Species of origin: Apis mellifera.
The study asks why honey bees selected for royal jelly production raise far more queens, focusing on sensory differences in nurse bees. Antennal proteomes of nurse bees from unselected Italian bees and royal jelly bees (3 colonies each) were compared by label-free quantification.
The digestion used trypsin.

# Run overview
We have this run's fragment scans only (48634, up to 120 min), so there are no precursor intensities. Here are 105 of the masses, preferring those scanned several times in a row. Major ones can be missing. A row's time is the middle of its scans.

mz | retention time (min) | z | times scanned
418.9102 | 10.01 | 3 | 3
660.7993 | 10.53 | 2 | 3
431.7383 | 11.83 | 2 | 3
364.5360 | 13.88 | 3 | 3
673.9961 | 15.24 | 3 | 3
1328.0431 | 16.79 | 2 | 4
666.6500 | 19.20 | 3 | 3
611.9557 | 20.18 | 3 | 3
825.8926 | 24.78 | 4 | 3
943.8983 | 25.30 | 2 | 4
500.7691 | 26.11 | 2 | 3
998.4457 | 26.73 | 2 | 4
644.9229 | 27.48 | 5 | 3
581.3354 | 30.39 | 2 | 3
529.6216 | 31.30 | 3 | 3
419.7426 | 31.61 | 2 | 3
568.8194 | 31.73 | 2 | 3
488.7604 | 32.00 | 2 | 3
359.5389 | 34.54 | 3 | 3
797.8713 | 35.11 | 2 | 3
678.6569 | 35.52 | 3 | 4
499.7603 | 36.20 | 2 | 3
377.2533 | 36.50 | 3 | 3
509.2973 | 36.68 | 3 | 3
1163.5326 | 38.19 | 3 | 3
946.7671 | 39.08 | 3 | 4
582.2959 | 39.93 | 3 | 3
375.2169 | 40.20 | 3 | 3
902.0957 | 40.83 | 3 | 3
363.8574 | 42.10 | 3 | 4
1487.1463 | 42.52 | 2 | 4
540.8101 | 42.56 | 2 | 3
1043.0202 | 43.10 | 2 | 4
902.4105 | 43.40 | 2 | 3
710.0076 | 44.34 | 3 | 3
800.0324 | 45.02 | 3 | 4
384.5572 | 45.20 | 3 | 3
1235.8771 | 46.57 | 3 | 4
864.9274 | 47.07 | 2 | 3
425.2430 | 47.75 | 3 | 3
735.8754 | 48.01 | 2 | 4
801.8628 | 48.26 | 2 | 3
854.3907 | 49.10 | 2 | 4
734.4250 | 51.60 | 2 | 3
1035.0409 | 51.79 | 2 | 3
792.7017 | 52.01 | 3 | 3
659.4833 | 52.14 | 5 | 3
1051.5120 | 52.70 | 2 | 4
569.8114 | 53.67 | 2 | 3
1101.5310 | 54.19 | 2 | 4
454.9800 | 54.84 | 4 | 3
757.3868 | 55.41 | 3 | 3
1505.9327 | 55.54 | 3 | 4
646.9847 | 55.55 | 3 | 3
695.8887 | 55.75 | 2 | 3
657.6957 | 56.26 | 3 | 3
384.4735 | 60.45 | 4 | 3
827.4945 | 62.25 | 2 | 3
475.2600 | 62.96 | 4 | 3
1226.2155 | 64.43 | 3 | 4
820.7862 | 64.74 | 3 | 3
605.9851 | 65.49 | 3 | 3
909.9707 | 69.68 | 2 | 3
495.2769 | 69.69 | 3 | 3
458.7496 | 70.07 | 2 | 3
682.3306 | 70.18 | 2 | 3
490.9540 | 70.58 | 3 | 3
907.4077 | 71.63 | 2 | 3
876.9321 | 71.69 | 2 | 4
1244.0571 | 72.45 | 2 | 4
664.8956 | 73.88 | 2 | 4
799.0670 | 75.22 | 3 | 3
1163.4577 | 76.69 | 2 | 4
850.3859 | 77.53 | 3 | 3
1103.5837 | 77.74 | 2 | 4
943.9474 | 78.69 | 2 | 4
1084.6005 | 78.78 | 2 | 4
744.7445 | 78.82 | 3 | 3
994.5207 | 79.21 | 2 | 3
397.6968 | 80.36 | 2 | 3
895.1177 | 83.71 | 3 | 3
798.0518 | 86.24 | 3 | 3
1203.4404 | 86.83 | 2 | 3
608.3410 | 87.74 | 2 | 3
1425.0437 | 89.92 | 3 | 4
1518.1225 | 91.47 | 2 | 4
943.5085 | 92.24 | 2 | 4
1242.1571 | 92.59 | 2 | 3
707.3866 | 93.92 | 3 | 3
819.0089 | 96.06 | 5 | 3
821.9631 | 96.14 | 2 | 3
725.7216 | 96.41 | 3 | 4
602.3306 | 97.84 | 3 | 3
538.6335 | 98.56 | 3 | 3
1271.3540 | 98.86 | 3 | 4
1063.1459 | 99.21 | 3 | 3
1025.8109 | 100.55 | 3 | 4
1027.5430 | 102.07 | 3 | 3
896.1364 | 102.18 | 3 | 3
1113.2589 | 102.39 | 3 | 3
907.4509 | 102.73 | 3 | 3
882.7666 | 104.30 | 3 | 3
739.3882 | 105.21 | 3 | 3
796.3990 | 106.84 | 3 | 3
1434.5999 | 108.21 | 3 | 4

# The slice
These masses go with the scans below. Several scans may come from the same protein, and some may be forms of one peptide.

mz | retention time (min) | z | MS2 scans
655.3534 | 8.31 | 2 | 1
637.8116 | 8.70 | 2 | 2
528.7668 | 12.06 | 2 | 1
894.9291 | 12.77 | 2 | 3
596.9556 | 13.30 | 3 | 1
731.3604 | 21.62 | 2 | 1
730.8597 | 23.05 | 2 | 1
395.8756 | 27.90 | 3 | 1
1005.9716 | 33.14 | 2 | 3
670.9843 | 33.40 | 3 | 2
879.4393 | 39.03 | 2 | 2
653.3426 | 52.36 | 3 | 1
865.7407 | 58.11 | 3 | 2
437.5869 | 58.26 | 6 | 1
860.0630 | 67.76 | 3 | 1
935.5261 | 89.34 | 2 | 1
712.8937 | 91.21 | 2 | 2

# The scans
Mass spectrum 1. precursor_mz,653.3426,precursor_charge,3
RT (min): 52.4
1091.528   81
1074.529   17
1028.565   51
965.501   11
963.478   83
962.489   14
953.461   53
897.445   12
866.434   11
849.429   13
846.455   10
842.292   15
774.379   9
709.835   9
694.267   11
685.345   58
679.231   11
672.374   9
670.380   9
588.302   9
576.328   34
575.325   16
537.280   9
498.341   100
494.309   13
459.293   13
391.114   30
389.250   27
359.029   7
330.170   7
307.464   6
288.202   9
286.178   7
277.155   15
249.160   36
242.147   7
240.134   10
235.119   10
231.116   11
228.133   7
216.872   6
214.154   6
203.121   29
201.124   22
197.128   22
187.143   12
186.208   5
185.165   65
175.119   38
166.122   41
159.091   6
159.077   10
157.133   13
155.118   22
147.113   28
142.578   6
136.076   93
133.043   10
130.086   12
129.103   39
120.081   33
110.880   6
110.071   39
Peptide call: no peptide assigned

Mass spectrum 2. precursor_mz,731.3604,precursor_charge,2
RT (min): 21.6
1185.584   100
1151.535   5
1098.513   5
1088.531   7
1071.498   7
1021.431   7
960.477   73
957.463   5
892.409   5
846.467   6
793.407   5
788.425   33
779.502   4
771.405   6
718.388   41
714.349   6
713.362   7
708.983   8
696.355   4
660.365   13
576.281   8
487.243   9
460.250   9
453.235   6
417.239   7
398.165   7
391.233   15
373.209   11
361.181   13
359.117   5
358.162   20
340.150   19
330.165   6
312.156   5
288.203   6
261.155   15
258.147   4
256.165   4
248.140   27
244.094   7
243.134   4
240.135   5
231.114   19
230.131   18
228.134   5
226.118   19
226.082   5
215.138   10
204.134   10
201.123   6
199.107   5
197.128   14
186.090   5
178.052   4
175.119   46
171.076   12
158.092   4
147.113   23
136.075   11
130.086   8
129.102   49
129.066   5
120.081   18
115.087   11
Peptide call: QFPQGDQTVVGER with an M+1 precursor, probability 0.99
Labelled peaks:
- y1, 175.12
- y3, 361.18
- y4, 460.25
- y6, 660.37
- y7, 788.43
- y9, 960.48
- y10, 1088.53
- y11, 1185.58
- y1-NH3, 158.09
- y7-NH3, 771.41
- y10-NH3, 1071.50
- a2, 248.14
- TV internal, 201.12
- PQ internal, 226.12
- DQ internal, 244.09
- VVG internal, 256.17
- PQGD internal, 398.17
- imm. F, 120.08

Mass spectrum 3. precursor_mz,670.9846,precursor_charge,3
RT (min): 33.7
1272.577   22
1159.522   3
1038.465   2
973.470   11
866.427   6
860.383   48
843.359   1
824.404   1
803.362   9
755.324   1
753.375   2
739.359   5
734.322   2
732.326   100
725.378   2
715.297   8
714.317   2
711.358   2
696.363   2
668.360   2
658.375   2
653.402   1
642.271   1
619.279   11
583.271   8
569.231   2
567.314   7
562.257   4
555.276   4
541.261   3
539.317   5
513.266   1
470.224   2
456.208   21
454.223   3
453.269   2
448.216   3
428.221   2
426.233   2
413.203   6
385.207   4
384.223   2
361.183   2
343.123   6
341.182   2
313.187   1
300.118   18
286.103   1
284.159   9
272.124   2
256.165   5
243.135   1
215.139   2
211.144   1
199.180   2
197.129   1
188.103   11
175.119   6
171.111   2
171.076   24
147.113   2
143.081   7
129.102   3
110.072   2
Peptide call: GDP(+15.99)GLP(+15.99)GLP(+15.99)GEIGAP(+15.99)GNSGER, probability 0.70
Labelled peaks:
- y1, 175.12
- y3, 361.18
- y4, 448.22
- y5, 562.26
- y6, 619.28
- y7, 732.33
- y8, 803.36
- y9, 860.38
- y10, 973.47
- y12, 1159.52
- y13, 1272.58
- b3, 286.10
- b4, 343.12
- b5, 456.21
- b8, 739.36
- b11, 1038.47
- y7-H2O, 714.32
- y7-NH3, 715.30
- y9-NH3, 843.36
- P(+15.99)G-CO internal, 143.08
- P(+15.99)G internal, 171.08
- GL internal, 171.11
- EI-CO internal, 215.14
- EI internal, 243.14
- P(+15.99)GL internal, 284.16
- P(+15.99)GE internal, 300.12
- GLP(+15.99)G internal, 341.18
- LP(+15.99)GE internal, 413.20
- P(+15.99)GEIG internal, 470.22
- P(+15.99)GEIGA internal, 541.26
- P(+15.99)GLP(+15.99)GL internal, 567.31
- P(+15.99)GLP(+15.99)GE internal, 583.27

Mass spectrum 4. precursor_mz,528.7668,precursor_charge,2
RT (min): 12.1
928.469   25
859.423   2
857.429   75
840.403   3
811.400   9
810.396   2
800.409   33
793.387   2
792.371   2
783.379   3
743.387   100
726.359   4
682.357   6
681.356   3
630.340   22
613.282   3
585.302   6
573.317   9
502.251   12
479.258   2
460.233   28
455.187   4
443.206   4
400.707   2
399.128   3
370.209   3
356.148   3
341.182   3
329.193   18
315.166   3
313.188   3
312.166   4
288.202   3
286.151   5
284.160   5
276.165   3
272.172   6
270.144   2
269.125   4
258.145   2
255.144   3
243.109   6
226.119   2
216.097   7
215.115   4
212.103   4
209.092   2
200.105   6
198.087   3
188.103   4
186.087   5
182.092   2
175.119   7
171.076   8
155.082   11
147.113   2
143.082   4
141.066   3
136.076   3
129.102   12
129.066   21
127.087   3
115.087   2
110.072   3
Peptide call: GAAGGP(+15.99)GLMGPR, probability 0.99
Labelled peaks:
- y1, 175.12
- y2, 272.17
- y3, 329.19
- y4, 460.23
- y5, 573.32
- y6, 630.34
- y7, 743.39
- y8, 800.41
- y8²⁺, 400.71
- y9, 857.43
- y10, 928.47
- b2, 129.07
- b3, 200.11
- y2-NH3, 255.14
- y3-NH3, 312.17
- y4-NH3, 443.21
- y7-NH3, 726.36
- y8-NH3, 783.38
- y9-NH3, 840.40
- b3-H2O, 182.09
- AA-CO internal, 115.09
- GP-CO internal, 127.09
- AA internal, 143.08
- GP internal, 155.08
- GP(+15.99) internal, 171.08
- AGG internal, 186.09
- P(+15.99)GL internal, 284.16
- GP(+15.99)GL internal, 341.18

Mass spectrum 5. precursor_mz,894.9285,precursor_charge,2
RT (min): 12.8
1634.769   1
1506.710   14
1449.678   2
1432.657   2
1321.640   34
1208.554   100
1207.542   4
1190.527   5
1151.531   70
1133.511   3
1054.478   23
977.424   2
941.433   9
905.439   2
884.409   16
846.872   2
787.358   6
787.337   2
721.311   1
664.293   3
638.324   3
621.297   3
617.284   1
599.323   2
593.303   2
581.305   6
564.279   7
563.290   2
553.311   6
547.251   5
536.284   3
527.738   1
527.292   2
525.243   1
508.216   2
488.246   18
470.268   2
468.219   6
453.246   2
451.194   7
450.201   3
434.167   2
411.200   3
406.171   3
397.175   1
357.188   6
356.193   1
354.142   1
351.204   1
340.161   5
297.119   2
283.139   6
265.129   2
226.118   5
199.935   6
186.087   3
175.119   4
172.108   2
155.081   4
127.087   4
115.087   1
Peptide call: GPQGQIGPP(+15.99)GPP(+15.99)GEP(+15.99)AER, probability 0.75
Labelled peaks:
- y1, 175.12
- y4, 488.25
- y5, 617.28
- y7, 787.36
- y8, 884.41
- y9, 941.43
- y10, 1054.48
- y10²⁺, 527.74
- y11, 1151.53
- y12, 1208.55
- y13, 1321.64
- y14, 1449.68
- y15, 1506.71
- y16, 1634.77
- b2, 155.08
- b3, 283.14
- b4, 340.16
- b5, 468.22
- b6, 581.31
- b7, 638.32
- b10, 905.44
- y3-H2O, 357.19
- y11-H2O, 1133.51
- y14-NH3, 1432.66
- b3-H2O, 265.13
- b5-NH3, 451.19
- b6-H2O, 563.29
- b6-NH3, 564.28
- b7-NH3, 621.30
- a2, 127.09
- a6, 553.31
- QG internal, 186.09
- PQ internal, 226.12
- GQIG internal, 356.19
- PQGQ internal, 411.20

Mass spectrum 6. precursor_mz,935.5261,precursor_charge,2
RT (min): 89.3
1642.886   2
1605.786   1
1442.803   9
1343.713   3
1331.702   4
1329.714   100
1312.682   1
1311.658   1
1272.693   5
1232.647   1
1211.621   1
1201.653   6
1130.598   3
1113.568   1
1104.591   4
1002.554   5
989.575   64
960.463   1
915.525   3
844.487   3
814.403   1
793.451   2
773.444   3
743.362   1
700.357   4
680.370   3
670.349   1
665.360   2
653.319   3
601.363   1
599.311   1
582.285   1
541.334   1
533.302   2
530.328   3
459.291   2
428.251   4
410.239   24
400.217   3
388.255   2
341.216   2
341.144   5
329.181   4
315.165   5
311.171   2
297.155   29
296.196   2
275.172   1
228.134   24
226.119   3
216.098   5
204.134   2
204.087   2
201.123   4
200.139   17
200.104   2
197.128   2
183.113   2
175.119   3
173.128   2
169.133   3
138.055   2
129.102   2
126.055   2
Peptide call: NISIIPQDPVLFSGTLR, probability 0.99
Labelled peaks:
- y1, 175.12
- y5, 533.30
- y6, 680.37
- y7, 793.45
- y9, 989.58
- y10, 1104.59
- y11, 1232.65
- y12, 1329.71
- y12²⁺, 665.36
- y13, 1442.80
- b2, 228.13
- b3, 315.17
- b4, 428.25
- b5, 541.33
- y12-NH3, 1312.68
- b3-H2O, 297.16
- b4-H2O, 410.24
- a2, 200.14
- PV-CO internal, 169.13
- IS-CO internal, 173.13
- IS-H2O internal, 183.11
- PV internal, 197.13
- IS internal, 201.12
- PQ internal, 226.12
- PQD internal, 341.14
Likely also present: NTLAQAAAQSAATAAAALAGK, charge 2, m/z 936.00; its peaks: y2 204.13, b2 216.10, y3 275.17, b3 329.18, y4 388.26, b4 400.22, y5 459.29, y6 530.33, b6 599.31, y7 601.36, b7 670.35, y9 773.44, y10 844.49, y11 915.53, y12 1002.55, y14 1201.65, y15 1272.69

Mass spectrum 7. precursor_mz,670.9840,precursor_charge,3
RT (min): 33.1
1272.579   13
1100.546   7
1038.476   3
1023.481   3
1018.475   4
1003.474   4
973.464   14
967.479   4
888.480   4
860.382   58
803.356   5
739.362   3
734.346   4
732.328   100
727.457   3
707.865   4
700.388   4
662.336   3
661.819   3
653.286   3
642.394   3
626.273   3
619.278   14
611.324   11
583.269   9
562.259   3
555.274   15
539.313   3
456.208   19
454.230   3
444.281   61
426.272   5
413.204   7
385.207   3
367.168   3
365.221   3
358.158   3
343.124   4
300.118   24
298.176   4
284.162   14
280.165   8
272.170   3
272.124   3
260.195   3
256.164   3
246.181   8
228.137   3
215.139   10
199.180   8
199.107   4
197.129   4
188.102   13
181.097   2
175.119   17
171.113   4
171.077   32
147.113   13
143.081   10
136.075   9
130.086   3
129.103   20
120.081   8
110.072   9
Peptide call: GDP(+15.99)GLP(+15.99)GLP(+15.99)GEIGAP(+15.99)GNSGER, probability 0.70
Labelled peaks:
- y1, 175.12
- y3²⁺, 181.10
- y5, 562.26
- y6, 619.28
- y7, 732.33
- y8, 803.36
- y9, 860.38
- y10, 973.46
- y13, 1272.58
- b4, 343.12
- b5, 456.21
- b7, 626.27
- b8, 739.36
- b11, 1038.48
- y7-NH3²⁺, 358.16
- P(+15.99)GL internal, 284.16
- P(+15.99)GE internal, 300.12
- LP(+15.99)GE internal, 413.20
- P(+15.99)GLP(+15.99)G internal, 454.23
- P(+15.99)GLP(+15.99)GE internal, 583.27

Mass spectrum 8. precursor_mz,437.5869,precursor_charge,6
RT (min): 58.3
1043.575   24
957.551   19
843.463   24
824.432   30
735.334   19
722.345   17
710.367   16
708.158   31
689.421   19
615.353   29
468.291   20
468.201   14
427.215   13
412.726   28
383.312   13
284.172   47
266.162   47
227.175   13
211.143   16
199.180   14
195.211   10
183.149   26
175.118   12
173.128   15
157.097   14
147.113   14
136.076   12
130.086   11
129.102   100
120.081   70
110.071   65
Peptide call: no peptide assigned

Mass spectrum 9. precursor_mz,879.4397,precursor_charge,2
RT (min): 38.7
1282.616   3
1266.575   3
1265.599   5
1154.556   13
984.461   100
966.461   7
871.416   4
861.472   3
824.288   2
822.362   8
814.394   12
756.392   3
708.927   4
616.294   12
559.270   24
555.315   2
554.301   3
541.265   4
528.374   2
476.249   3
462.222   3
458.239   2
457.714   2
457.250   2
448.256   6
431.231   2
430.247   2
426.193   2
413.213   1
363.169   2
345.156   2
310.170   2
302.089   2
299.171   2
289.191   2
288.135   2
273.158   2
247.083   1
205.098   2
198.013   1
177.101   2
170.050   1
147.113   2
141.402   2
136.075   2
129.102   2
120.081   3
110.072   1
Peptide call: GFTGLQGLP(+15.99)GPTGP(+15.99)P(+15.99)GEK, probability 0.75
Labelled peaks:
- y1, 147.11
- y5, 559.27
- y6, 616.29
- y8, 814.39
- y9, 871.42
- y10, 984.46
- y12, 1154.56
- y13, 1282.62
- b2, 205.10
- b4, 363.17
- b5, 476.25
- y1-H2O, 129.10
- y5-H2O, 541.27
- y10-H2O, 966.46
- y13-NH3, 1265.60
- b3-H2O, 288.14
- b4-H2O, 345.16
- b5-H2O, 458.24
- b8-H2O, 756.39
- a2, 177.10
- a5, 448.26
- GLQ internal, 299.17
- imm. F, 120.08

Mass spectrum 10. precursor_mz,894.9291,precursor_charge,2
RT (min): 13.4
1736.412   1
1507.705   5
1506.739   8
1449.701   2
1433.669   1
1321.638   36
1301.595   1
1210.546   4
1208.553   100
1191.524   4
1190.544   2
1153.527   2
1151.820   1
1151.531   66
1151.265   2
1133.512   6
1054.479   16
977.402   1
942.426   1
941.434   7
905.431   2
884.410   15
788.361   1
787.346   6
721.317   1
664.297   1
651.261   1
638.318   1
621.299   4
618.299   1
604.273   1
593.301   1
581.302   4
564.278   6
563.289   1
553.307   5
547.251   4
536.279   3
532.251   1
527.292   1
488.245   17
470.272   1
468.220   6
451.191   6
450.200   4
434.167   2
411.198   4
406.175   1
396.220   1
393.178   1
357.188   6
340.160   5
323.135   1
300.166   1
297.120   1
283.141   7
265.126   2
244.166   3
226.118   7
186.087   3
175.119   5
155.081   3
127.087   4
Peptide call: GPQGQIGPP(+15.99)GPP(+15.99)GEP(+15.99)AER, probability 0.75
Labelled peaks:
- y1, 175.12
- y4, 488.25
- y7, 787.35
- y8, 884.41
- y9, 941.43
- y10, 1054.48
- y11, 1151.53
- y12, 1208.55
- y13, 1321.64
- y14, 1449.70
- y15, 1506.74
- b2, 155.08
- b3, 283.14
- b4, 340.16
- b5, 468.22
- b6, 581.30
- b7, 638.32
- b10, 905.43
- b14, 1301.60
- y3-H2O, 357.19
- y11-H2O, 1133.51
- y12-H2O, 1190.54
- y12-NH3, 1191.52
- b3-H2O, 265.13
- b4-NH3, 323.14
- b5-NH3, 451.19
- b6-H2O, 563.29
- b6-NH3, 564.28
- b7-NH3, 621.30
- a2, 127.09
- a6, 553.31
- QG internal, 186.09
- PQ internal, 226.12
- QIGP internal, 396.22
- PQGQ internal, 411.20

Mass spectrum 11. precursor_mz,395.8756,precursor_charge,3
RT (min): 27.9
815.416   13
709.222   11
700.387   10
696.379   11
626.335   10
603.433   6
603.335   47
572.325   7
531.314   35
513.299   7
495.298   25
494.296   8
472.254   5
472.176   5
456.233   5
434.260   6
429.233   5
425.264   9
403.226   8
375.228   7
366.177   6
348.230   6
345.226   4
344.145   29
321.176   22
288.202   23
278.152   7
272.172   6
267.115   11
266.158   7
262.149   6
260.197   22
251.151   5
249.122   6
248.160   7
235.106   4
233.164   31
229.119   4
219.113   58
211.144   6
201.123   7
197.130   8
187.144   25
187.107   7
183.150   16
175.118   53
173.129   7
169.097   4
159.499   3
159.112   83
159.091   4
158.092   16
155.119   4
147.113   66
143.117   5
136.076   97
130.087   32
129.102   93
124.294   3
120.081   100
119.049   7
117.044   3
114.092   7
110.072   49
Peptide call: NAGKDQFHIR, probability 0.99
Labelled peaks:
- y1, 175.12
- y2, 288.20
- y3, 425.26
- y4, 572.33
- y5, 700.39
- y6, 815.42
- y7²⁺, 472.25
- y4-NH3²⁺, 278.15
- b5-NH3²⁺, 235.11
- a2, 158.09
- imm. H, 110.07
- imm. F, 120.08

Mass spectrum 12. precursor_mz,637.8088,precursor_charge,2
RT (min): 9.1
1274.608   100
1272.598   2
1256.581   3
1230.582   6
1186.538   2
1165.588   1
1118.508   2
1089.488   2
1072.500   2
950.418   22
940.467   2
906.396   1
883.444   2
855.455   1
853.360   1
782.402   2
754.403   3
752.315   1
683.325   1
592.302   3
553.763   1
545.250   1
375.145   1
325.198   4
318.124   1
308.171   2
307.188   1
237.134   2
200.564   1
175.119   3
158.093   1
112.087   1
Peptide call: RPDLIESEC(+57.02)R, probability 0.70
Labelled peaks:
- y1, 175.12
- y9, 1118.51
- b8, 940.47
- y1-NH3, 158.09
- y2-NH3, 318.12
- b2-NH3, 237.13
- precursor, 1274.61
- imm. R-NH3, 112.09

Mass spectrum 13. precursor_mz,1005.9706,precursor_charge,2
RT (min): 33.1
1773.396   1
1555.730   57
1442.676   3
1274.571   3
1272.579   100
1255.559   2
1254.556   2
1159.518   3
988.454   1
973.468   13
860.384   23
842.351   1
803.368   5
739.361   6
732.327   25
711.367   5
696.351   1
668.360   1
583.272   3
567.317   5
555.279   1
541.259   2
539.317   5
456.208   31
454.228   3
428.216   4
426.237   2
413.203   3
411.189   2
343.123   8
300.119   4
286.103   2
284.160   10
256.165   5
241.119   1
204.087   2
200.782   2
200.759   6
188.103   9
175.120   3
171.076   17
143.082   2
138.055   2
Peptide call: GDP(+15.99)GLP(+15.99)GLP(+15.99)GEIGAP(+15.99)GNSGER, probability 0.70
Labelled peaks:
- y1, 175.12
- y7, 732.33
- y8, 803.37
- y9, 860.38
- y10, 973.47
- y13, 1272.58
- y15, 1442.68
- y16, 1555.73
- b3, 286.10
- b4, 343.12
- b5, 456.21
- b8, 739.36
- y13-NH3, 1255.56
- a5, 428.22
- a8, 711.37
- P(+15.99)G-CO internal, 143.08
- P(+15.99)G internal, 171.08
- P(+15.99)GL internal, 284.16
- P(+15.99)GE internal, 300.12
- LP(+15.99)GE internal, 413.20
- P(+15.99)GLP(+15.99)G internal, 454.23
- P(+15.99)GEIGA internal, 541.26
- P(+15.99)GLP(+15.99)GE internal, 583.27

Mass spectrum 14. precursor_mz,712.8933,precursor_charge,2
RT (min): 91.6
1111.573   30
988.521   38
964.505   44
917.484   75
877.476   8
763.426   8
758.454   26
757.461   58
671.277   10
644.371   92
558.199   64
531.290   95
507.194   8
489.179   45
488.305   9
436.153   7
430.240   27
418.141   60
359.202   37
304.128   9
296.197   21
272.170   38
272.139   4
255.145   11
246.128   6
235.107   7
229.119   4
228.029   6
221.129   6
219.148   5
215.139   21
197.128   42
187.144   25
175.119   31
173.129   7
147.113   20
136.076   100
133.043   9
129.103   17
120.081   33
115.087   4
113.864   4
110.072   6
Peptide call: ITVFSNFQDLLK, probability 0.99
Labelled peaks:
- y1, 147.11
- y4, 488.31
- y6, 763.43
- y7, 877.48
- y8, 964.51
- y9, 1111.57
- b2, 215.14
- y1-H2O, 129.10
- y7-H2O²⁺, 430.24
- b2-H2O, 197.13
- b3-H2O, 296.20
- a2, 187.14
- imm. F, 120.08

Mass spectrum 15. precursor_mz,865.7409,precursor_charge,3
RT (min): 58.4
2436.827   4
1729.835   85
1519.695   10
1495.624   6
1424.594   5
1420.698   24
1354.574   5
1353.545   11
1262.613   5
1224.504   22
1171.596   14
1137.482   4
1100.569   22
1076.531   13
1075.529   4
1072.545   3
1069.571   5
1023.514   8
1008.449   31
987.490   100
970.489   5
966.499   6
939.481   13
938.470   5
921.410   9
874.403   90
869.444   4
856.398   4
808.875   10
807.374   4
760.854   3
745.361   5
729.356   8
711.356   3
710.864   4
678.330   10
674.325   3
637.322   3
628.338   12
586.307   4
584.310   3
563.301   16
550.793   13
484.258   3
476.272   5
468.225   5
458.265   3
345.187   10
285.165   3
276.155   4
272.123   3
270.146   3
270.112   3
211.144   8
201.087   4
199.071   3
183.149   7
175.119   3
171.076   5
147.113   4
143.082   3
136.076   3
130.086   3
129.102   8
Peptide call: QRPEYAELLAAESESNEDSSLEK, probability 0.99
Labelled peaks:
- y1, 147.11
- y2, 276.16
- y4, 476.27
- y5, 563.30
- y6, 678.33
- y7, 807.37
- y8, 921.41
- y9, 1008.45
- y10, 1137.48
- y11, 1224.50
- y12, 1353.55
- y13, 1424.59
- y14, 1495.62
- b2, 285.17
- b5, 674.33
- b6, 745.36
- b7, 874.40
- b8, 987.49
- b9, 1100.57
- b9²⁺, 550.79
- b10, 1171.60
- b10²⁺, 586.31
- y1-H2O, 129.10
- y1-NH3, 130.09
- y4-H2O, 458.27
- b7-H2O, 856.40
- AA internal, 143.08
- AE internal, 201.09
- AAE internal, 272.12
- imm. Y, 136.08

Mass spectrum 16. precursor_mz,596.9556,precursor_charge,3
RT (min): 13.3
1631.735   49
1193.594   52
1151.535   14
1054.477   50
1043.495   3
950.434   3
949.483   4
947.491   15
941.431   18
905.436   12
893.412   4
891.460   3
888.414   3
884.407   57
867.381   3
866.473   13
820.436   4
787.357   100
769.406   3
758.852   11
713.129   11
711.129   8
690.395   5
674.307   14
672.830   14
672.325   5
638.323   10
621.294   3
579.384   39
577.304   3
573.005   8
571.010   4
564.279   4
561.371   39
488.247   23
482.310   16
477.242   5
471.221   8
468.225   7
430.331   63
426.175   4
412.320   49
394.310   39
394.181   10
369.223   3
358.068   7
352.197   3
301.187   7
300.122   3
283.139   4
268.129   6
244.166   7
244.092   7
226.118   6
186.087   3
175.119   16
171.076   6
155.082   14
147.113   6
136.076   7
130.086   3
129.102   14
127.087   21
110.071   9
Peptide call: GPQGQIGPP(+15.99)GPP(+15.99)GEP(+15.99)AER, probability 0.75
Labelled peaks:
- y1, 175.12
- y4, 488.25
- y6, 674.31
- y7, 787.36
- y7²⁺, 394.18
- y8, 884.41
- y9, 941.43
- y9²⁺, 471.22
- y10, 1054.48
- y11, 1151.54
- b2, 155.08
- b3, 283.14
- b5, 468.23
- b7, 638.32
- b10, 905.44
- y8-NH3, 867.38
- b6-NH3, 564.28
- b7-NH3, 621.29
- b10-NH3, 888.41
- a2, 127.09
- P(+15.99)G internal, 171.08
- QG internal, 186.09
- PQ internal, 226.12
- GPP(+15.99) internal, 268.13

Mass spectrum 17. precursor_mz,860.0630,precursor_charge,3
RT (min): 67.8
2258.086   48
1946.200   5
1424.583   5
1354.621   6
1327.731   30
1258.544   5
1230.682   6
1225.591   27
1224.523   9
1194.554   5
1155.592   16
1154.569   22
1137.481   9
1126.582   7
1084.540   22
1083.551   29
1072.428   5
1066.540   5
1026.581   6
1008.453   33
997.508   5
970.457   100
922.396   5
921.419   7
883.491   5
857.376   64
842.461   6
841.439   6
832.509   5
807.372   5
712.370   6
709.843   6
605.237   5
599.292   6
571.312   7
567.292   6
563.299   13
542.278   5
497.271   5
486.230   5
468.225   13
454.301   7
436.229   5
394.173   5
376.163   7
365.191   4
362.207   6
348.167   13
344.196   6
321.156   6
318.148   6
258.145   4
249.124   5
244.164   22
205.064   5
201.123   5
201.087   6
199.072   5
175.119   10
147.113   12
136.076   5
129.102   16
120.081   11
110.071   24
Against scan 15, the neutral mass is about 17.03 Da lighter. Shared peaks include that scan's y1, y5, y7, y8, y9, y10, y11 and y13. Moved by the same mass, divided by the ion's charge: that scan's b7 to 857.38, b8 to 970.46, b9 to 1083.55, b9²⁺ to 542.28, b10 to 1154.57.
Peptide call: (-17.03)-QRPEYAELLAAESESNEDSSLEK, probability 0.99
Labelled peaks:
- y1, 147.11
- y5, 563.30
- y7, 807.37
- y8, 921.42
- y9, 1008.45
- y10, 1137.48
- y11, 1224.52
- y13, 1424.58
- b3, 365.19
- b7, 857.38
- b8, 970.46
- b9, 1083.55
- b9²⁺, 542.28
- b10, 1154.57
- y1-H2O, 129.10
- y2-H2O, 258.15
- b3-NH3, 348.17
- b9-NH3, 1066.54
- a10, 1126.58
- AE internal, 201.09
- SL internal, 201.12
- imm. Y, 136.08

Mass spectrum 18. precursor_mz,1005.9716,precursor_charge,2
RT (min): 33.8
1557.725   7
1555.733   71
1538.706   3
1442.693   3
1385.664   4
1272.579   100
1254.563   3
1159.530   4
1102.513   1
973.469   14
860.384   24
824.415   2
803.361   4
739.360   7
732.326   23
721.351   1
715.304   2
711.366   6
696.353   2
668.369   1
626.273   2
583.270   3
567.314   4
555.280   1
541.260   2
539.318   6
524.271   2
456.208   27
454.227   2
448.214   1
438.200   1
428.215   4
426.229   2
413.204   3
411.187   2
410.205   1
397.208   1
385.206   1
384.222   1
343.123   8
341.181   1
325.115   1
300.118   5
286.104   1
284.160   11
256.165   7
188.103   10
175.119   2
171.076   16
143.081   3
Peptide call: GDP(+15.99)GLP(+15.99)GLP(+15.99)GEIGAP(+15.99)GNSGER, probability 0.70
Labelled peaks:
- y1, 175.12
- y4, 448.21
- y7, 732.33
- y8, 803.36
- y9, 860.38
- y10, 973.47
- y11, 1102.51
- y12, 1159.53
- y13, 1272.58
- y14, 1385.66
- y15, 1442.69
- y16, 1555.73
- b3, 286.10
- b4, 343.12
- b5, 456.21
- b7, 626.27
- b8, 739.36
- y7-NH3, 715.30
- y13-H2O, 1254.56
- y16-NH3, 1538.71
- b4-H2O, 325.12
- b5-H2O, 438.20
- b8-H2O, 721.35
- a5, 428.22
- a8, 711.37
- P(+15.99)G-CO internal, 143.08
- P(+15.99)G internal, 171.08
- P(+15.99)GL internal, 284.16
- P(+15.99)GE internal, 300.12
- GLP(+15.99)G internal, 341.18
- P(+15.99)GLP(+15.99) internal, 397.21
- LP(+15.99)GE internal, 413.20
- P(+15.99)GLP(+15.99)G internal, 454.23
- P(+15.99)GEIGA internal, 541.26
- P(+15.99)GLP(+15.99)GL internal, 567.31
- P(+15.99)GLP(+15.99)GE internal, 583.27

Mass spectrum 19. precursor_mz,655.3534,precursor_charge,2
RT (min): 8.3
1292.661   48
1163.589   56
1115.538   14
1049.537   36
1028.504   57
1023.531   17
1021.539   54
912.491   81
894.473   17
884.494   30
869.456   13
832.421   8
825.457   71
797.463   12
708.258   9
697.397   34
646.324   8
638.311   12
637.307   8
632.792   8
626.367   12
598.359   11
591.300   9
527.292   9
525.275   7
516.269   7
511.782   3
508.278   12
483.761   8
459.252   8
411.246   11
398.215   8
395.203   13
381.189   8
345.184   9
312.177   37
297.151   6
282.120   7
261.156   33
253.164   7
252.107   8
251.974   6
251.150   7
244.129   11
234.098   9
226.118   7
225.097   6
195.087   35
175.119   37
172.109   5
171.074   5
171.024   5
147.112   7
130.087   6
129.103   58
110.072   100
Peptide call: IREQVAQSHNK, probability 0.99
Labelled peaks:
- y1, 147.11
- y2, 261.16
- y3, 398.22
- b4, 527.29
- b5, 626.37
- b6, 697.40
- b7, 825.46
- b8, 912.49
- b9, 1049.54
- b9²⁺, 525.28
- b10, 1163.59
- y1-H2O, 129.10
- y1-NH3, 130.09
- y2-NH3, 244.13
- y3-NH3, 381.19
- b2-NH3, 253.16
- b8-H2O, 894.47
- b9-H2O²⁺, 516.27
- a7, 797.46
- a8, 884.49
- SH internal, 225.10
- HN internal, 252.11
- imm. H, 110.07

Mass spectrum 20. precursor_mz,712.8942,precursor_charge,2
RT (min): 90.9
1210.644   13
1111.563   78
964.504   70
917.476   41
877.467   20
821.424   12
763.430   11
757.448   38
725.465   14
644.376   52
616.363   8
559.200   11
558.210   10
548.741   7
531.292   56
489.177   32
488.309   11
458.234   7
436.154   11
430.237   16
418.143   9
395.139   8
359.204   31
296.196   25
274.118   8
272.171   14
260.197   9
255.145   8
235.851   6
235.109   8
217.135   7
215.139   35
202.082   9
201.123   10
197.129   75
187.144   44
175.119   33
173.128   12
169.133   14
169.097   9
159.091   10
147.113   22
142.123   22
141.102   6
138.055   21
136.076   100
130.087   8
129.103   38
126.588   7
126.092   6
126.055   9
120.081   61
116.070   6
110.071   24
Same precursor as scan 14. The peaks in common include scan 14's b2, y1, y4, y6, y7, y8 and y9.
Peptide call: ITVFSNFQDLLK, probability 0.99
Labelled peaks:
- y1, 147.11
- y2, 260.20
- y4, 488.31
- y5, 616.36
- y6, 763.43
- y7, 877.47
- y8, 964.50
- y9, 1111.56
- y10, 1210.64
- b2, 215.14
- y1-H2O, 129.10
- y1-NH3, 130.09
- y7-H2O²⁺, 430.24
- b2-H2O, 197.13
- b3-H2O, 296.20
- a2, 187.14
- TV-CO internal, 173.13
- TV internal, 201.12
- SN internal, 202.08
- FS internal, 235.11
- imm. F, 120.08

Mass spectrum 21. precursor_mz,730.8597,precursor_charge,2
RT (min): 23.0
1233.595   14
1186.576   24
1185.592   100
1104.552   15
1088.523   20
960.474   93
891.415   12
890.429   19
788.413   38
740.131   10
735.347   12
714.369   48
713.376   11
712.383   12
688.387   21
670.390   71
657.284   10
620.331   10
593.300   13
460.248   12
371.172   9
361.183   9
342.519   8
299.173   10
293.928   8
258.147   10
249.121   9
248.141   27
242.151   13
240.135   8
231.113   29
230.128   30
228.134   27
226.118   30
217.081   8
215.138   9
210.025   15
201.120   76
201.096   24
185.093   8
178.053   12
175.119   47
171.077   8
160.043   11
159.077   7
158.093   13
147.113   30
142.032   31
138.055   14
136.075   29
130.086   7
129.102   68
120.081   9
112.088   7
Peptide call: QFPQGDQTVVGER, probability 0.99
Labelled peaks:
- y1, 175.12
- y3, 361.18
- y4, 460.25
- y7, 788.41
- y9, 960.47
- y10, 1088.52
- y11, 1185.59
- y11²⁺, 593.30
- y1-NH3, 158.09
- a2, 248.14
- imm. R-NH3, 112.09
- imm. F, 120.08

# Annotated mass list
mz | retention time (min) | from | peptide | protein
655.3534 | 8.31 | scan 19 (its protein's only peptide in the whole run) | IREQVAQSHNK | Uncharacterized protein LOC724988 (A0A7M7FYG1) (rests on one peptide)
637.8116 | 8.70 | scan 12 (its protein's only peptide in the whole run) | RPDLIESEC(+57.02)R (uncertain) | Uncharacterized protein LOC726965 (A0A7M7GQJ8), if the peptide is right (rests on one peptide)
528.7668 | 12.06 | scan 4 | GAAGGP(+15.99)GLMGPR | Collagen alpha-1(I) chain (A0A7M7TF43)
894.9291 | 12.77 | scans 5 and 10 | GPQGQIGPP(+15.99)GPP(+15.99)GEP(+15.99)AER (uncertain) | Collagen alpha-1(I) chain (A0A7M7TF43), if the peptide is right
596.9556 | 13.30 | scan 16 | GPQGQIGPP(+15.99)GPP(+15.99)GEP(+15.99)AER (uncertain) | Collagen alpha-1(I) chain (A0A7M7TF43), if the peptide is right
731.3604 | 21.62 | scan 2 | QFPQGDQTVVGER with an M+1 precursor | Multidrug resistance-associated protein 4 (A0A7M7GZ64)
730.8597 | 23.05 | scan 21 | QFPQGDQTVVGER | Multidrug resistance-associated protein 4 (A0A7M7GZ64)
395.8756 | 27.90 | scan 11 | NAGKDQFHIR | Large ribosomal subunit protein uL16 (A0A7M7H073)
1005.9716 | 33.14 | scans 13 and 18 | GDP(+15.99)GLP(+15.99)GLP(+15.99)GEIGAP(+15.99)GNSGER (uncertain) | Collagen alpha-1(I) chain (A0A7M7TF43), if the peptide is right
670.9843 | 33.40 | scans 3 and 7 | GDP(+15.99)GLP(+15.99)GLP(+15.99)GEIGAP(+15.99)GNSGER (uncertain) | Collagen alpha-1(I) chain (A0A7M7TF43), if the peptide is right
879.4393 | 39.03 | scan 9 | GFTGLQGLP(+15.99)GPTGP(+15.99)P(+15.99)GEK (uncertain) | Collagen alpha-1(I) chain (A0A7M7TF43), if the peptide is right
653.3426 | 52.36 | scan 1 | no label | -
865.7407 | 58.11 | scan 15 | QRPEYAELLAAESESNEDSSLEK | Multidrug resistance-associated protein 4 (A0A7M7GZ64)
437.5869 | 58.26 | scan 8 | no label | -
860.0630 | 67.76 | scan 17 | (-17.03)-QRPEYAELLAAESESNEDSSLEK | Multidrug resistance-associated protein 4 (A0A7M7GZ64)
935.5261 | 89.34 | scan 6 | NISIIPQDPVLFSGTLR | Multidrug resistance-associated protein 4 (A0A7M7GZ64)
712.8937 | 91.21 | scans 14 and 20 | ITVFSNFQDLLK | Multidrug resistance-associated protein 4 (A0A7M7GZ64)

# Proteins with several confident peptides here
- Scans 2, 6, 14, 15, 17, 20 and 21: 4 peptides of Multidrug resistance-associated protein 4 (LOC551061, A0A7M7GZ64). These scans cover residues 592-604, 684-718 and 1209-1225 of its 1392 residues.